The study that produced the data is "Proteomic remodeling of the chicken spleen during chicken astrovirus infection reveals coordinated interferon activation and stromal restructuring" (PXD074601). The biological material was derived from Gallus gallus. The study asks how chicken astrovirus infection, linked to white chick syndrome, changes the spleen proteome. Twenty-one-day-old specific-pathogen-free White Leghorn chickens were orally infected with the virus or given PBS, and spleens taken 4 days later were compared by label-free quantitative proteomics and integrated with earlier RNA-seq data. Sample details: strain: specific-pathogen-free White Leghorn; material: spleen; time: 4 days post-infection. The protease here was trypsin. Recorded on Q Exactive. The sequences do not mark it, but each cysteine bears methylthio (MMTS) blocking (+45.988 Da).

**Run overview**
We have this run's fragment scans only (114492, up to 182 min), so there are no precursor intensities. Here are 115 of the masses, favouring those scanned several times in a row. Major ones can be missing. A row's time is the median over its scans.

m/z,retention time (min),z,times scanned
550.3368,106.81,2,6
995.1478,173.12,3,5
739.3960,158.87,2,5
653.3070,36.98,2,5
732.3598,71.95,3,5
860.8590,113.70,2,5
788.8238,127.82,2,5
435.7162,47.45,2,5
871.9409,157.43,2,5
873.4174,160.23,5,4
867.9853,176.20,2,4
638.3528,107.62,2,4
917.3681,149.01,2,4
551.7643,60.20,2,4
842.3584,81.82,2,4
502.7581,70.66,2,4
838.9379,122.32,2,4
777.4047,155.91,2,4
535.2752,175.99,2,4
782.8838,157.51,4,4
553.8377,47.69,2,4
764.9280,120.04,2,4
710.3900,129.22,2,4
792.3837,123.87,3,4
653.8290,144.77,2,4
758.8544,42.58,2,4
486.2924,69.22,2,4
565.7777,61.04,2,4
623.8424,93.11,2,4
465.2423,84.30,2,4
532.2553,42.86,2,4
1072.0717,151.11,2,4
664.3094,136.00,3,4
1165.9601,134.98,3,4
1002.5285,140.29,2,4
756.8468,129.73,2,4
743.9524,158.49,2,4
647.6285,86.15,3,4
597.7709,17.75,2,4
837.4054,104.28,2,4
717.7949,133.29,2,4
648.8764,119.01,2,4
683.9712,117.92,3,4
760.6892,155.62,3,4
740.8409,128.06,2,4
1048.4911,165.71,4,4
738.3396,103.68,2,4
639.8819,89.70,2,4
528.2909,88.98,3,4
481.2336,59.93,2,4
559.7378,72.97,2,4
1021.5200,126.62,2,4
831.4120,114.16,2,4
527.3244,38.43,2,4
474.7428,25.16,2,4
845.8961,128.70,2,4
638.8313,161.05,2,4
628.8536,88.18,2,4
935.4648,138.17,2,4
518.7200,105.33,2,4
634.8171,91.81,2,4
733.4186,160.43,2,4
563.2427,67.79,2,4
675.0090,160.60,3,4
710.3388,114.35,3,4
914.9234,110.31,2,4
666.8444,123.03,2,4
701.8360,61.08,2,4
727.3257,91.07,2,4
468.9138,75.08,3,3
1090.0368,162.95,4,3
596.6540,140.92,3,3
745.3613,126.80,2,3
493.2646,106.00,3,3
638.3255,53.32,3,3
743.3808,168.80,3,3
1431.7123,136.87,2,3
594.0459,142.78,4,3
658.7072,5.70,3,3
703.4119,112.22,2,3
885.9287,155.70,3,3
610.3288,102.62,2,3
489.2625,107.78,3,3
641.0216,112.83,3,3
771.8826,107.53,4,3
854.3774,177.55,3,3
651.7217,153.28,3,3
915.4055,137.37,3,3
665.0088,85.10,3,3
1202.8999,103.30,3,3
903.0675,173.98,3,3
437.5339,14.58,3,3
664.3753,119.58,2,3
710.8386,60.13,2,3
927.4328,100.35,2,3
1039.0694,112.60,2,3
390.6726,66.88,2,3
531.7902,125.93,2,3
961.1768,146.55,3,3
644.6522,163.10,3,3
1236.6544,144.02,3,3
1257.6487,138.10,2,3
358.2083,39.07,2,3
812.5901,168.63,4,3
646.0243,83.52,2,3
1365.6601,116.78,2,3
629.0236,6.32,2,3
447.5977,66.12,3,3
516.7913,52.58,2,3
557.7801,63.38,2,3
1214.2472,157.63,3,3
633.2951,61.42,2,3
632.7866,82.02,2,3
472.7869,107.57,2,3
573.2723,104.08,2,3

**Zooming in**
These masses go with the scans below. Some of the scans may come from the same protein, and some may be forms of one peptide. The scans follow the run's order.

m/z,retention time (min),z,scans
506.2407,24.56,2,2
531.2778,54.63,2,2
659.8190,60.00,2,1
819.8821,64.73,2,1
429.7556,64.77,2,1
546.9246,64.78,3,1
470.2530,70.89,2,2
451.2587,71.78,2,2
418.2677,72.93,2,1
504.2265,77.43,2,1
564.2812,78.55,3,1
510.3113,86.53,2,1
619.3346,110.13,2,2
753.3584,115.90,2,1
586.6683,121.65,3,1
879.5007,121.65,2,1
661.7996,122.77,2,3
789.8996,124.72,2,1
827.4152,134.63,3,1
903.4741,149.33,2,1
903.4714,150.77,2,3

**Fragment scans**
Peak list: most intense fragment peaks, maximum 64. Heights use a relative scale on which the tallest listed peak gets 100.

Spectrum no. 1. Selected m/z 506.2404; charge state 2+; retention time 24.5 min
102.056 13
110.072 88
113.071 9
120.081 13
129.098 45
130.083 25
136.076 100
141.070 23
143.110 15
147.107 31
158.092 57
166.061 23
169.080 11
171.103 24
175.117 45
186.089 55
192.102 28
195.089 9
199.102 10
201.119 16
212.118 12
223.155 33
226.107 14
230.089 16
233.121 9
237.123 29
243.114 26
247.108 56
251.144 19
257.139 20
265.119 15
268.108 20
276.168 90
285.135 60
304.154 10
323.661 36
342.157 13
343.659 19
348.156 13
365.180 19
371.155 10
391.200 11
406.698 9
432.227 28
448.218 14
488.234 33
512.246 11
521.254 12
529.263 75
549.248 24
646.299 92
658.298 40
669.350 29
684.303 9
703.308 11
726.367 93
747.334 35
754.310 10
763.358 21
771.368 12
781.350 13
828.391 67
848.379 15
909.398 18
Putative peptide: YTTPTGDTR, 99%
Annotated peaks: 136.08 [imm Y]; 158.09 [y1-17]; 175.12 [y1]; 237.12 [a2]; 247.11 [b2-18]; 265.12 [b2]; 276.17 [y2]; 323.66 [y6^2]; 348.16 [b3-18]; 365.18 [y7-18^2]; 371.16 [int(PTGD)]; 391.20 [y3]; 448.22 [y4]

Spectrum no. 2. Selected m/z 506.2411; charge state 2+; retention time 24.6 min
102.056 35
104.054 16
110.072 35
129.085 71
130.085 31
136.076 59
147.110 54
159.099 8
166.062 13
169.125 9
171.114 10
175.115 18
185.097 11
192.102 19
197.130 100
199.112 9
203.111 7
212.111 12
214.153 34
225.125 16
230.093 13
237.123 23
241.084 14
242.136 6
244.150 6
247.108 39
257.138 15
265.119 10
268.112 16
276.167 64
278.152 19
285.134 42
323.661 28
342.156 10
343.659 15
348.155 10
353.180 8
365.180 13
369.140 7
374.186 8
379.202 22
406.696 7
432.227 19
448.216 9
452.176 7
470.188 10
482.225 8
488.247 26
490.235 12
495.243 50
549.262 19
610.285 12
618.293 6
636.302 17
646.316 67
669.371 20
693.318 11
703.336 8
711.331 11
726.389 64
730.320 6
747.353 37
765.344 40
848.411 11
The same precursor as scan 1 and at about the same time. The peaks in common include that scan's b2, y2, y4 and y6^2.
Putative peptide: YTTPTGDTR, 99%
Annotated peaks: 136.08 [imm Y]; 237.12 [a2]; 247.11 [b2-18]; 265.12 [b2]; 276.17 [y2]; 323.66 [y6^2]; 348.16 [b3-18]; 365.18 [y7-18^2]; 374.19 [y7^2]; 448.22 [y4]; 549.26 [y5]; 646.32 [y6]; 848.41 [y8]

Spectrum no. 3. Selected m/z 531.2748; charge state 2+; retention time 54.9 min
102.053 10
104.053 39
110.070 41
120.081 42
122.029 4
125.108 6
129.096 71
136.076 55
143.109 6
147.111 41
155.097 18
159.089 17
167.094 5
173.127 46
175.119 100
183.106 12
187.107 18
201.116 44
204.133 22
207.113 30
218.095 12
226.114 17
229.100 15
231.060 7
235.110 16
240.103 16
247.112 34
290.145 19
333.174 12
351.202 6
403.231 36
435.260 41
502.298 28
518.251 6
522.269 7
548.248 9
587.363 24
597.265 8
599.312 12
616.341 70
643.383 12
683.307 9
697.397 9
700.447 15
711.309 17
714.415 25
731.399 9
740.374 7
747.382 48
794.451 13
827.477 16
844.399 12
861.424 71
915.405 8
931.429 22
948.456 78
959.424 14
Putative peptide: LSNMNVIDR, 99%
Annotated peaks: 104.05 [imm M]; 173.13 [a2]; 175.12 [y1]; 290.15 [y2]; 403.23 [y3]; 502.30 [y4]; 522.27 [prec-18^2]; 599.31 [y5-17]; 616.34 [y5]; 747.38 [y6]; 844.40 [y7-17]; 861.42 [y7]; 931.43 [y8-17]; 948.46 [y8]

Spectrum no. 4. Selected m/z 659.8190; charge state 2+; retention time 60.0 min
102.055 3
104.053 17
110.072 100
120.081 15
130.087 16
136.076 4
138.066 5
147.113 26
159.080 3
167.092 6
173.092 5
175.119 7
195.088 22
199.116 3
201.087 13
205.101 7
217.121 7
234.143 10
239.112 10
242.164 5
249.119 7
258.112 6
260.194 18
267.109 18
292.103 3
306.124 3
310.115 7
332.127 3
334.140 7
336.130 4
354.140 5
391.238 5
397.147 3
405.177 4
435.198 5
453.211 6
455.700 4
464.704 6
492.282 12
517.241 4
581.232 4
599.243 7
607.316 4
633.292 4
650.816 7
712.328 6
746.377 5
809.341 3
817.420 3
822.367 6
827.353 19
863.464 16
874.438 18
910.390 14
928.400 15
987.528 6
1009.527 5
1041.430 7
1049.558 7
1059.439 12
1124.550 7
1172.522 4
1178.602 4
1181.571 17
Putative peptide: HGDSTTLDTMLK, 99%
Annotated peaks: 104.05 [imm M]; 110.07 [imm H]; 130.09 [y1-17]; 147.11 [y1]; 167.09 [a2]; 195.09 [b2]; 260.19 [y2]; 292.10 [b3-18]; 310.12 [b3]; 391.24 [y3]; 397.15 [b4]; 405.18 [b8-18^2]; 455.70 [b9-18^2]; 464.70 [b9^2]; 492.28 [y4]; 581.23 [b6-18]; 599.24 [b6]; 607.32 [y5]; 650.82 [prec-18^2]; 712.33 [b7]; 809.34 [b8-18]; 827.35 [b8]; 910.39 [b9-18]; 928.40 [b9]; 1009.53 [y9]; 1041.43 [b10-18]; 1059.44 [b10]; 1124.55 [y10]; 1172.52 [b11]; 1181.57 [y11]

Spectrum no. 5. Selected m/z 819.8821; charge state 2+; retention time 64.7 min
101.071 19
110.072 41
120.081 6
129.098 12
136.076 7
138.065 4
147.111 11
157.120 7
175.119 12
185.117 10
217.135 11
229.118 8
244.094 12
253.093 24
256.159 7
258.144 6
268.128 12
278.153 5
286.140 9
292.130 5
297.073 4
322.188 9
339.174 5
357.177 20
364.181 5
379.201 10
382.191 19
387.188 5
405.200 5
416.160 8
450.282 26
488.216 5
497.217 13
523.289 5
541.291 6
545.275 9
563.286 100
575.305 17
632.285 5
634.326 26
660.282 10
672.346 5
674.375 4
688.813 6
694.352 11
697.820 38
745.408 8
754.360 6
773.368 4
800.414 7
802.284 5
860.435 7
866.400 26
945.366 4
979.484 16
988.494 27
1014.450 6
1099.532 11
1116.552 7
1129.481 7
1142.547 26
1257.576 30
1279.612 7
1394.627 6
Putative peptide: MLHDYIGDEDFRK, 99%
Annotated peaks: 110.07 [imm H]; 120.08 [imm F]; 136.08 [imm Y]; 147.11 [y1]; 217.14 [a2]; 253.09 [int(HD)]; 286.14 [int(IGD)]; 364.18 [b3-18]; 382.19 [b3]; 387.19 [b6^2]; 450.28 [y3]; 497.22 [b4]; 632.29 [a5]; 660.28 [b5]; 688.81 [y11-18^2]; 694.35 [y5]; 697.82 [y11^2]; 754.36 [y12^2]; 773.37 [b6]; 866.40 [y7]; 979.48 [y8]; 1142.55 [y9]; 1257.58 [y10]; 1394.63 [y11]

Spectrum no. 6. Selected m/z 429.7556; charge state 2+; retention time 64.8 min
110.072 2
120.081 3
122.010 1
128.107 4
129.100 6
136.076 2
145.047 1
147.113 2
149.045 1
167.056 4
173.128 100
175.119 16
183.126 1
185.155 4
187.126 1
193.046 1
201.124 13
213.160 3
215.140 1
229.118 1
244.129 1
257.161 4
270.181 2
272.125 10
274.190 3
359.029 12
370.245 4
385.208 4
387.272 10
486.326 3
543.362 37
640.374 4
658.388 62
Putative peptide: SLDGVLVR, 99%
Annotated peaks: 173.13 [a2]; 175.12 [y1]; 201.12 [b2]; 213.16 [int(VL)]; 229.12 [int(LD)]; 257.16 [y2-17]; 270.18 [int(GVL)]; 272.13 [int(DGV)]; 274.19 [y2]; 370.25 [y3-17]; 385.21 [int(LDGV)]; 387.27 [y3]; 543.36 [y5]; 640.37 [y6-18]; 658.39 [y6]

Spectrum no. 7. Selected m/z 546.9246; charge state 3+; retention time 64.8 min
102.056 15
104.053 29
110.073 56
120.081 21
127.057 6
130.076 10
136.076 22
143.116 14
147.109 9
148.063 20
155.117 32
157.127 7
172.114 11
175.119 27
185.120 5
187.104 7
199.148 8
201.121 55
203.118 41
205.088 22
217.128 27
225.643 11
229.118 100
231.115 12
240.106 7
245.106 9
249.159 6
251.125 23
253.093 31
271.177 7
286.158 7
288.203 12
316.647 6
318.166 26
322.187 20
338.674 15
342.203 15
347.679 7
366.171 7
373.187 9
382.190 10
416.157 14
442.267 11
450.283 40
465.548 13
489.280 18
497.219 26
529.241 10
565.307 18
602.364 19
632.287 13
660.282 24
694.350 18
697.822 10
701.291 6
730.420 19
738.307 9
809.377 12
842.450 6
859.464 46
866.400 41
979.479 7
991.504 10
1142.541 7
Same neutral mass as scan 5, at another charge and at about the same time. Recurring here: that scan's b4, b5, y3, y5, y7, y8, y9 and y11^2.
Putative peptide: MLHDYIGDEDFRK, 99%
Annotated peaks: 102.06 [imm E]; 104.05 [imm M]; 110.07 [imm H]; 120.08 [imm F]; 136.08 [imm Y]; 217.13 [y3-17^2]; 225.64 [y3^2]; 240.11 [b4-18^2]; 338.67 [y5-18^2]; 347.68 [y5^2]; 382.19 [b3]; 416.16 [int(HDY)]; 450.28 [y3]; 465.55 [y11^3]; 497.22 [b4]; 529.24 [int(LHDY)]; 565.31 [y4]; 632.29 [a5]; 660.28 [b5]; 694.35 [y5]; 697.82 [y11^2]; 738.31 [b12-17^2]; 809.38 [y6]; 866.40 [y7]; 979.48 [y8]; 1142.54 [y9]

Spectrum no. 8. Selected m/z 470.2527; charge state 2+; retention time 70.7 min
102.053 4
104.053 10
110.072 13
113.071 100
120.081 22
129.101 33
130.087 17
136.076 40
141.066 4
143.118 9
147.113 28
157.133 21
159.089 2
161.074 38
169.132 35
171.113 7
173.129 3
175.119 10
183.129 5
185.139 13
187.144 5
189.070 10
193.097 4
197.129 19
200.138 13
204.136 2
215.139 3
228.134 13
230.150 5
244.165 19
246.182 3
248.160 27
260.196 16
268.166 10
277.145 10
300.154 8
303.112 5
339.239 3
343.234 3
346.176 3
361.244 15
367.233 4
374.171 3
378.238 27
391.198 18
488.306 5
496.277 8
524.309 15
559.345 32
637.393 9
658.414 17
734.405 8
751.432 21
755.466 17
Putative peptide: GMNLYLTK, 99%
Annotated peaks: 104.05 [imm M]; 129.10 [y1-18]; 130.09 [y1-17]; 136.08 [imm Y]; 147.11 [y1]; 161.07 [a2]; 189.07 [b2]; 230.15 [y2-18]; 248.16 [y2]; 303.11 [b3]; 343.23 [y3-18]; 361.24 [y3]; 391.20 [int(NLY)]; 524.31 [y4]; 637.39 [y5]; 734.41 [y6-17]; 751.43 [y6]

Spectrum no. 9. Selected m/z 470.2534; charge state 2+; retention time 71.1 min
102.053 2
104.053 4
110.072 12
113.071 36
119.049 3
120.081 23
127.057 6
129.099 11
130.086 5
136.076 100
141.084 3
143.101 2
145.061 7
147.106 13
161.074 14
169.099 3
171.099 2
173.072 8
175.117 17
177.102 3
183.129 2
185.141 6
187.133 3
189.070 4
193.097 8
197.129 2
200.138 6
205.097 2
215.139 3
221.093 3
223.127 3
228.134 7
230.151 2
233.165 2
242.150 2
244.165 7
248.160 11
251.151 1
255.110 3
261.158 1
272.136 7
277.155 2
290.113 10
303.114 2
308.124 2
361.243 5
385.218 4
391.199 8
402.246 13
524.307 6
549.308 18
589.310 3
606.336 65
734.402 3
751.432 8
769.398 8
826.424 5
Same precursor as scan 8 and at about the same time. The peaks in common include that scan's b2, b3, y2, y3, y4 and y6.
Putative peptide: GMNLYLTK, 98%
Annotated peaks: 104.05 [imm M]; 130.09 [y1-17]; 136.08 [imm Y]; 161.07 [a2]; 189.07 [b2]; 230.15 [y2-18]; 248.16 [y2]; 303.11 [b3]; 361.24 [y3]; 391.20 [int(NLY)]; 524.31 [y4]; 734.40 [y6-17]; 751.43 [y6]

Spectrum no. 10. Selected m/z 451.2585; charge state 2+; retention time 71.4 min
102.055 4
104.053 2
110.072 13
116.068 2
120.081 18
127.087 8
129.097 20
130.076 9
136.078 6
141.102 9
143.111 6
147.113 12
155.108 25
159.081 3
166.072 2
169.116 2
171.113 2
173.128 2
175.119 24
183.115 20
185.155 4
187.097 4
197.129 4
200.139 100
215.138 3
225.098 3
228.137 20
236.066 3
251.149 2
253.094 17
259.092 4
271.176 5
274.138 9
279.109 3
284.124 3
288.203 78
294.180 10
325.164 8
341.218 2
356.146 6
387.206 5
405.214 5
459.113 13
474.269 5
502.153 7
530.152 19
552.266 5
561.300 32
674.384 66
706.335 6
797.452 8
Putative peptide: NILSADLR, 98%
Annotated peaks: 175.12 [y1]; 200.14 [a2]; 228.14 [b2]; 271.18 [y2-17]; 288.20 [y2]; 341.22 [b3]; 474.27 [y4]; 561.30 [y5]; 674.38 [y6]

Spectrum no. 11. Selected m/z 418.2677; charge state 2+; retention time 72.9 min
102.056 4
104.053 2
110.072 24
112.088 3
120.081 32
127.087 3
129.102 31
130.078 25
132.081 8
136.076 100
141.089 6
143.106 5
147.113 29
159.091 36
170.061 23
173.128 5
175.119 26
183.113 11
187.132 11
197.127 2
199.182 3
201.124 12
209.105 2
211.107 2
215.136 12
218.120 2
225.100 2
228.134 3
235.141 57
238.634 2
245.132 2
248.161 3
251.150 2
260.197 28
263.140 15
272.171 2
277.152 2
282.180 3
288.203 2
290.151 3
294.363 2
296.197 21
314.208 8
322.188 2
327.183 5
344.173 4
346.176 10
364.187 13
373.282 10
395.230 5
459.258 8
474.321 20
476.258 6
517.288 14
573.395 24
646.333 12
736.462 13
Putative peptide: VYVTILK, 99%
Annotated peaks: 129.10 [y1-18]; 136.08 [imm Y]; 147.11 [y1]; 173.13 [int(VT-28)]; 183.11 [int(VT-18)]; 201.12 [int(VT)]; 235.14 [a2]; 245.13 [b2-18]; 260.20 [y2]; 263.14 [b2]; 296.20 [int(VTI-18)]; 314.21 [int(VTI)]; 346.18 [int(YVT-18)]; 364.19 [int(YVT)]; 373.28 [y3]; 573.40 [y5]; 736.46 [y6]

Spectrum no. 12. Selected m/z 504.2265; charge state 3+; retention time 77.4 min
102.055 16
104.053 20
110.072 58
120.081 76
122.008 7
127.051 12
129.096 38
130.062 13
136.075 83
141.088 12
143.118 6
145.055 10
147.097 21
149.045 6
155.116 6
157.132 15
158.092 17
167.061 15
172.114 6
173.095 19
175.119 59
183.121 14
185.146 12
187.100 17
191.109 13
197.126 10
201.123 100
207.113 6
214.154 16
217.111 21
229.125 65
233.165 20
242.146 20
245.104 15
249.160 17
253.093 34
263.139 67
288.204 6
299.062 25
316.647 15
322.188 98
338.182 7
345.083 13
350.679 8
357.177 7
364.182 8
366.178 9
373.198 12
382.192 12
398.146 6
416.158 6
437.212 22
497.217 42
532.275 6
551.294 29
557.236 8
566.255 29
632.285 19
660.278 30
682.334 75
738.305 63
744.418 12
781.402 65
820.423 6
Against scan 5, the neutral mass is about 128.09 Da lighter. Shared peaks include that scan's b3, b4 and b5. Moved by the same mass: scan 5's y3 to 322.19 (y2 here), y5 to 566.26 (y4 here), y7 to 738.31 (y6 here).
Putative peptide: MLHDYIGDEDFR, 99%
Annotated peaks: 102.06 [imm E]; 104.05 [imm M]; 110.07 [imm H]; 120.08 [imm F]; 136.08 [imm Y]; 158.09 [y1-17]; 175.12 [y1]; 322.19 [y2]; 364.18 [b3-18]; 366.18 [int(LHD)]; 382.19 [b3]; 416.16 [int(HDY)]; 437.21 [y3]; 497.22 [b4]; 566.26 [y4]; 632.29 [a5]; 660.28 [b5]; 738.31 [y6]

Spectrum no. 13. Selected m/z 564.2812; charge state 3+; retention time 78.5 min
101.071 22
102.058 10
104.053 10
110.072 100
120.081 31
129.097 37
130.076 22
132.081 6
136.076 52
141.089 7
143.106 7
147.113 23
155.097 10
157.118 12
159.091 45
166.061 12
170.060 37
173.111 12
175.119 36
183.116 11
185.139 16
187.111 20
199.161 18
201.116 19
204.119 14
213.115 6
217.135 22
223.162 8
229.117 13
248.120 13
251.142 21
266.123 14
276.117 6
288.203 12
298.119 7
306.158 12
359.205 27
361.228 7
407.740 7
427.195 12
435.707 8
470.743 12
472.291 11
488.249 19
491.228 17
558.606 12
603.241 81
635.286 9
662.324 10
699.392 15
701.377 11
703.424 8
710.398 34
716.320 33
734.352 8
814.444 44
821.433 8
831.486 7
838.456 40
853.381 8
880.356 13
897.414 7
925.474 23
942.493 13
Putative peptide: RDSEDIHQFFLQR, 90%
Annotated peaks: 101.07 [imm Q]; 110.07 [imm H]; 120.08 [imm F]; 175.12 [y1]; 427.20 [b7^2]; 491.23 [b8^2]; 558.61 [prec-17^3]; 603.24 [b5]; 710.40 [y5]; 716.32 [b6]; 821.43 [y6-17]; 838.46 [y6]; 853.38 [b7]

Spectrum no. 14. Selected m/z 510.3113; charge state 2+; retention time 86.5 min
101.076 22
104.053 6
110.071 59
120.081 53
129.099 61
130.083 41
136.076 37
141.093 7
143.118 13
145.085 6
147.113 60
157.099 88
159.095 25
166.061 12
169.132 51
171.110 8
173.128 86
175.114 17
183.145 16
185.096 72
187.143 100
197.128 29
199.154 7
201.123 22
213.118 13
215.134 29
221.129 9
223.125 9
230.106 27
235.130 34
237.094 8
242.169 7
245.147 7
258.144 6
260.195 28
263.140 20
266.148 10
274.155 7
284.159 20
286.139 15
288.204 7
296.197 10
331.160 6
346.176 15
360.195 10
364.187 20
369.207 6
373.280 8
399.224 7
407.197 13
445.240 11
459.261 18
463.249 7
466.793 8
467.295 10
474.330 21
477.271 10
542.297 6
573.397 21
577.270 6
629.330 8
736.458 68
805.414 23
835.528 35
Compared with scan 11, this peptide measures about 184.09 Da heavier. Recurring here: that scan's y1, y2, y3, y5 and y6.
Putative peptide: SPVYVTILK, 99%
Annotated peaks: 136.08 [imm Y]; 147.11 [y1]; 157.10 [a2]; 260.20 [y2]; 266.15 [b3-18]; 284.16 [b3]; 346.18 [int(YVT-18)]; 364.19 [int(YVT)]; 373.28 [y3]; 459.26 [int(PVYV)]; 466.79 [y8^2]; 467.30 [y8^2+i]; 474.33 [y4]; 477.27 [int(YVTI)]; 573.40 [y5]; 629.33 [b6-18]; 736.46 [y6]; 835.53 [y7]

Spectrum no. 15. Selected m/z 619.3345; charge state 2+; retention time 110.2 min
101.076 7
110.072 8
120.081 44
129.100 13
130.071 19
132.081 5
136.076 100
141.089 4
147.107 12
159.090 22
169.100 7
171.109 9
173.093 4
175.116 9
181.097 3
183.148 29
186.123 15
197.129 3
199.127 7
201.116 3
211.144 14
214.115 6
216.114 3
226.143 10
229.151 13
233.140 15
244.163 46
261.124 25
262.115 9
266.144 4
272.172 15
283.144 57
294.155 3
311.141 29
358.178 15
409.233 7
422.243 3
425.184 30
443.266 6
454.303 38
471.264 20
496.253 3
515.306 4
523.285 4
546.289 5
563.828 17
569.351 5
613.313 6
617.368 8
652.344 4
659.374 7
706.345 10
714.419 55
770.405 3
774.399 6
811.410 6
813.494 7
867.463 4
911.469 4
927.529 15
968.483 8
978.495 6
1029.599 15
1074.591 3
Putative peptide: YFNVPYPLPK, 99%
Annotated peaks: 120.08 [imm F]; 136.08 [imm Y]; 183.15 [int(PL-28)]; 197.13 [int(VP)]; 211.14 [int(PL)]; 244.16 [y2]; 261.12 [int(PY)]; 283.14 [a2]; 311.14 [b2]; 358.18 [int(PYP)]; 425.18 [b3]; 454.30 [y4]; 471.26 [int(PYPL)]; 617.37 [y5]; 714.42 [y6]; 813.49 [y7]; 927.53 [y8]; 1074.59 [y9]

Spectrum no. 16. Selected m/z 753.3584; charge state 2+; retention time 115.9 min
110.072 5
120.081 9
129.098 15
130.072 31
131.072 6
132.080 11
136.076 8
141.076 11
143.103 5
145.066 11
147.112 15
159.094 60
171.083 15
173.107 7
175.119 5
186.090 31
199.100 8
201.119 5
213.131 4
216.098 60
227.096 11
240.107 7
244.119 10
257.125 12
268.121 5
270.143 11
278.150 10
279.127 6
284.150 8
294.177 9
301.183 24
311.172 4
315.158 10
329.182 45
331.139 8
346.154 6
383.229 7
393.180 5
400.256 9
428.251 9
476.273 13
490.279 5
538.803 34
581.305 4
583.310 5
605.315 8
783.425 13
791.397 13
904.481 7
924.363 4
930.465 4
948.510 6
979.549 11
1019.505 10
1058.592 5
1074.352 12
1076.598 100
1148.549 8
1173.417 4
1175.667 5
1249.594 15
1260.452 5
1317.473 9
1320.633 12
Putative peptide: NAATEDLWESLEK, 99%
Annotated peaks: 147.11 [y1]; 159.09 [imm W]; 186.09 [b2]; 257.13 [b3]; 476.27 [y4]; 605.32 [y5]; 791.40 [y6]; 904.48 [y7]; 1019.51 [y8]; 1148.55 [y9]; 1249.59 [y10]; 1320.63 [y11]
Further peaks fit a co-eluting peptide: SGALVPPVSLSTTFK [z=2] - 216.10 [b3]; 329.18 [b4]; 428.25 [b5]; 583.31 [y5]; 783.43 [y7]; 979.55 [y9]; 1076.60 [y10]; 1175.67 [y11]

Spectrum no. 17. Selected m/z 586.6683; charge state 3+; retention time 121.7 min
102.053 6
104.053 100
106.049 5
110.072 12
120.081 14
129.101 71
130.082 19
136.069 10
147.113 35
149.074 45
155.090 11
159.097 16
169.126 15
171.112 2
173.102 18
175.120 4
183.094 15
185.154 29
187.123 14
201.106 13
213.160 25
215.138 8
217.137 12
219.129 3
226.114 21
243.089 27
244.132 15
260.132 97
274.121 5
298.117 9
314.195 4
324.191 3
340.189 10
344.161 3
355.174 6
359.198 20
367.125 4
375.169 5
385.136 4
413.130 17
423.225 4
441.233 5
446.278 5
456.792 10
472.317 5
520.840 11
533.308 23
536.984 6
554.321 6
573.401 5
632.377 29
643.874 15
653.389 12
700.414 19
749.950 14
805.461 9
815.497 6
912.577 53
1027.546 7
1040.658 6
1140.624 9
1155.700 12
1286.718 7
Putative peptide: MQVLMDKPELTLVLK, 99%
Annotated peaks: 104.05 [imm M]; 129.10 [y1-18]; 147.11 [y1]; 340.19 [int(PEL)]; 375.17 [int(MDK)]; 441.23 [int(PELT)]; 456.79 [y8^2]; 520.84 [y9^2]; 554.32 [int(PELTL)]; 573.40 [y5]; 643.87 [y11^2]; 653.39 [int(PELTLV)]; 700.41 [y12^2]; 749.95 [y13^2]; 805.46 [y14-17^2]; 912.58 [y8]; 1155.70 [y10]

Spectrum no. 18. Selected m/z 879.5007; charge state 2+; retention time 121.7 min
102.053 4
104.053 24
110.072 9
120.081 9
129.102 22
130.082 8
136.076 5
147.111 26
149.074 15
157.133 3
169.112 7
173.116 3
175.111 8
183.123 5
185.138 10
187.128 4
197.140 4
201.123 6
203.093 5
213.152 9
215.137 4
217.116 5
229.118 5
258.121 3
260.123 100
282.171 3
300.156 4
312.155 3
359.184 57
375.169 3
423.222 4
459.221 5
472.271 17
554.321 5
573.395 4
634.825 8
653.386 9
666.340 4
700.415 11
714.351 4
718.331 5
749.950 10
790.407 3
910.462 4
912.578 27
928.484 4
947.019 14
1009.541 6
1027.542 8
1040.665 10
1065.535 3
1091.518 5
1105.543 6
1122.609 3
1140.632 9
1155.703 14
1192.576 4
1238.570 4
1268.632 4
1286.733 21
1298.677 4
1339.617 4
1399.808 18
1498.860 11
Same neutral mass as scan 17, in a different charge state and at about the same time. Shared peaks include that scan's y1, y5, y8, y10, y12^2 and y13^2.
Putative peptide: MQVLMDKPELTLVLK, 99%
Annotated peaks: 102.05 [imm E]; 104.05 [imm M]; 129.10 [y1-18]; 147.11 [y1]; 375.17 [int(MDK)]; 554.32 [int(PELTL)]; 573.40 [y5]; 634.83 [b11-18^2]; 653.39 [int(PELTLV)]; 700.42 [y12^2]; 718.33 [b6]; 749.95 [y13^2]; 912.58 [y8]; 1040.67 [y9]; 1155.70 [y10]; 1268.63 [b11-18]; 1286.73 [y11]; 1399.81 [y12]

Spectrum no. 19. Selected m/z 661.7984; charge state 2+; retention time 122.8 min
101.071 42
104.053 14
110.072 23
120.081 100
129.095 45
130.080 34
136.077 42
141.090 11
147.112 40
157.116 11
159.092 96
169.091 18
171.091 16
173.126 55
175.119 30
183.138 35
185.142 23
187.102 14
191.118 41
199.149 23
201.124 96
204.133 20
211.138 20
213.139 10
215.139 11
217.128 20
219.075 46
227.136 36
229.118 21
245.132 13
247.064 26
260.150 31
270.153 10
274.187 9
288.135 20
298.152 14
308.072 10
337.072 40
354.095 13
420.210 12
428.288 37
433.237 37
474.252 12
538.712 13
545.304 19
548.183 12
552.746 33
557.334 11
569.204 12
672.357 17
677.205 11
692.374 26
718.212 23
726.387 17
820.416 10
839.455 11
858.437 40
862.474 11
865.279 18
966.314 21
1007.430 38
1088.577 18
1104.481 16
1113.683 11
Putative peptide: AFPCWDEPAIK, 99%
Annotated peaks: 120.08 [imm F]; 147.11 [y1]; 159.09 [imm W]; 191.12 [a2]; 298.15 [b3-18]; 428.29 [y4]; 552.75 [y9^2]; 557.33 [y5]; 672.36 [y6]; 677.21 [int(PCWDE)]; 858.44 [y7]; 1007.43 [y8]; 1104.48 [y9]

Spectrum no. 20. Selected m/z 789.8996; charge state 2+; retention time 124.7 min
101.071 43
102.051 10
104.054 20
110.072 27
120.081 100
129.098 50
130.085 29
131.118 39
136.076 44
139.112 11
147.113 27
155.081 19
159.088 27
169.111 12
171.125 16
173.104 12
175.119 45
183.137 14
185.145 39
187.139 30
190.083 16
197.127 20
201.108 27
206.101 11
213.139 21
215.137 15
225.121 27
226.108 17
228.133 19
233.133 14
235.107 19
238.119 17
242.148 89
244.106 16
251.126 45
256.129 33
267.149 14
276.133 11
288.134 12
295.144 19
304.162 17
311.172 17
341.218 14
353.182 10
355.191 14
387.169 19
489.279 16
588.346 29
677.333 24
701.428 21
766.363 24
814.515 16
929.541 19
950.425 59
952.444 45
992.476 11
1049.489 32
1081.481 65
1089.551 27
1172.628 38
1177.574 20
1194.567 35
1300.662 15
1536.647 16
Putative peptide: MFQNEDLLSNIVR, 99%
Annotated peaks: 101.07 [imm Q]; 104.05 [imm M]; 120.08 [imm F]; 175.12 [y1]; 588.35 [y5]; 701.43 [y6]; 814.52 [y7]; 929.54 [y8]; 1172.63 [y10]

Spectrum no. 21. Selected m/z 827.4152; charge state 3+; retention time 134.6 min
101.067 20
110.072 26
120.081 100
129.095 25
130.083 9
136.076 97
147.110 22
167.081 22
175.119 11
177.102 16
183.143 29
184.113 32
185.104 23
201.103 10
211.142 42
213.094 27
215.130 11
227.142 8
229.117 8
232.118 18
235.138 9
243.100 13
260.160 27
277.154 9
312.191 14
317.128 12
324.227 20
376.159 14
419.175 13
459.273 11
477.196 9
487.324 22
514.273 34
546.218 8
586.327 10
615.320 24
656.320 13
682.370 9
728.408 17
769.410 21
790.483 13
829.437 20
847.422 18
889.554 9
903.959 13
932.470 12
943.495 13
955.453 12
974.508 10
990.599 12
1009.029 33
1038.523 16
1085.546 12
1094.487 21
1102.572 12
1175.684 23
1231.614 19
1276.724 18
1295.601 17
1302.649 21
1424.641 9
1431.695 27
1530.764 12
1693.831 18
Putative peptide: QMGFPLIYVEAEQQEDDKVLK, 99%
Annotated peaks: 120.08 [imm F]; 136.08 [imm Y]; 147.11 [y1]; 317.13 [b3]; 324.23 [int(PLI)]; 656.32 [b6-18]; 769.41 [b7-18]; 829.44 [y7-17]; 847.42 [y14^2]; 903.96 [y15^2]; 932.47 [b8-18]; 974.51 [y8]; 1009.03 [y17^2]; 1085.55 [y9-17]; 1102.57 [y9]; 1231.61 [y10]; 1302.65 [y11]; 1431.70 [y12]; 1530.76 [y13]; 1693.83 [y14]
Further peaks fit a co-eluting peptide: DPYTGQTVALFQALK [z=2] - 477.20 [b4]; 790.48 [y7]; 889.55 [y8]; 990.60 [y9]; 1175.68 [y11]; 1276.72 [y12]

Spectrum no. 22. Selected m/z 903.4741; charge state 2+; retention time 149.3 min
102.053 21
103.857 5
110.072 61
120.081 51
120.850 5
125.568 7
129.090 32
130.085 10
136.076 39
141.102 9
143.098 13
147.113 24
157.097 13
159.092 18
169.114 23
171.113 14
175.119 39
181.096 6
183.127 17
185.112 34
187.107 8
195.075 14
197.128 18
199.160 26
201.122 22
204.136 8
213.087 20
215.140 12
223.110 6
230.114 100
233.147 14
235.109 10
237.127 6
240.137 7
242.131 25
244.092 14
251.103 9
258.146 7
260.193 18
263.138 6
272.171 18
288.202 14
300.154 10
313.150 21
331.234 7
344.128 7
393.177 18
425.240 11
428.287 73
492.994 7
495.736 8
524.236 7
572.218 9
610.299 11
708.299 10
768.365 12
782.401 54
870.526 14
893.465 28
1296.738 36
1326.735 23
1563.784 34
Putative peptide: TQYSPDMLESLIPAIK, 99%
Annotated peaks: 130.09 [y1-17]; 136.08 [imm Y]; 147.11 [y1]; 213.09 [b2-17]; 230.11 [b2]; 331.23 [y3]; 344.13 [int(PDM)]; 393.18 [b3]; 428.29 [y4]; 870.53 [y8]; 1326.74 [y12]

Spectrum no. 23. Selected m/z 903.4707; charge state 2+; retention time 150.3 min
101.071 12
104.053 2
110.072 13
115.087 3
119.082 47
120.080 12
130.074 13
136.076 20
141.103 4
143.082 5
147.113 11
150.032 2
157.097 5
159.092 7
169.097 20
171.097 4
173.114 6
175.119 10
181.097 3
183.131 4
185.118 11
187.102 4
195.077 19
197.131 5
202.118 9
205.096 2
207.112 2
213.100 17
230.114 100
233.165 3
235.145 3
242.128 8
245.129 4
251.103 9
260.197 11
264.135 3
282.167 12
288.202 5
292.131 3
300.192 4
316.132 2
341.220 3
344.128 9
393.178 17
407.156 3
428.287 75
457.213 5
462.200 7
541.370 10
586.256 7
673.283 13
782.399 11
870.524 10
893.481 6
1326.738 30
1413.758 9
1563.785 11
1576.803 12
Same precursor as scan 22. The peaks in common include scan 22's b2, b3, y1, y4, y8 and y12.
Putative peptide: TQYSPDMLESLIPAIK, 99%
Annotated peaks: 101.07 [imm Q]; 104.05 [imm M]; 136.08 [imm Y]; 141.10 [int(PA-28)]; 147.11 [y1]; 169.10 [int(PA)]; 202.12 [a2]; 230.11 [b2]; 251.10 [int(YS)]; 260.20 [y2]; 264.14 [int(QY-28)]; 292.13 [int(QY)]; 344.13 [int(PDM)]; 393.18 [b3]; 428.29 [y4]; 457.21 [int(PDML)]; 462.20 [b4-18]; 541.37 [y5]; 586.26 [int(PDMLE)]; 673.28 [int(PDMLES)]; 870.52 [y8]; 1326.74 [y12]; 1413.76 [y13]

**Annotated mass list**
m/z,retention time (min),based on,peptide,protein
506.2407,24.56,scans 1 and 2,YTTPTGDTR,NPEPPS
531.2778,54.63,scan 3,LSNMNVIDR,NPEPPS
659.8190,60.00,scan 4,HGDSTTLDTMLK,NPEPPS
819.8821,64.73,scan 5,MLHDYIGDEDFRK,NPEPPS
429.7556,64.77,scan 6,SLDGVLVR,NPEPPS
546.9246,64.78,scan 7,MLHDYIGDEDFRK,NPEPPS
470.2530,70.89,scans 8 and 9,GMNLYLTK,NPEPPS
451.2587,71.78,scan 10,NILSADLR,NPEPPS
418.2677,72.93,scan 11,VYVTILK,NPEPPS
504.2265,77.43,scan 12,MLHDYIGDEDFR,NPEPPS
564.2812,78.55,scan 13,RDSEDIHQFFLQR,NPEPPS
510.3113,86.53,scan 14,SPVYVTILK,NPEPPS
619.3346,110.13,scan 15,YFNVPYPLPK,NPEPPS
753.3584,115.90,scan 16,NAATEDLWESLEK,NPEPPS
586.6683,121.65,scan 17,MQVLMDKPELTLVLK,NPEPPS
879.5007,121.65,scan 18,MQVLMDKPELTLVLK,NPEPPS
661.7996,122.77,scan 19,AFPCWDEPAIK,NPEPPS
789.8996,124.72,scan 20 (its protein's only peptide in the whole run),MFQNEDLLSNIVR,PRKDC (rests on one peptide)
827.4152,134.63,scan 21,QMGFPLIYVEAEQQEDDKVLK,NPEPPS
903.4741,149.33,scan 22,TQYSPDMLESLIPAIK,NPEPPS
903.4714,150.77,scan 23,TQYSPDMLESLIPAIK,NPEPPS

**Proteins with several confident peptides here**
- Scans 1, 2, 3, 4, 5, 6, 7, 8, 9, 10, 11, 12, 13, 14, 15, 16, 17, 18, 19, 21, 22 and 23: 17 peptides of Aminopeptidase (NPEPPS, A0A8V0ZZ05). These scans cover residues 120-128, 143-153, 169-177, 216-223, 251-260, 403-423, 428-440, 456-476, 513-527, 547-562, 693-721 and 856-868 of its 951 residues.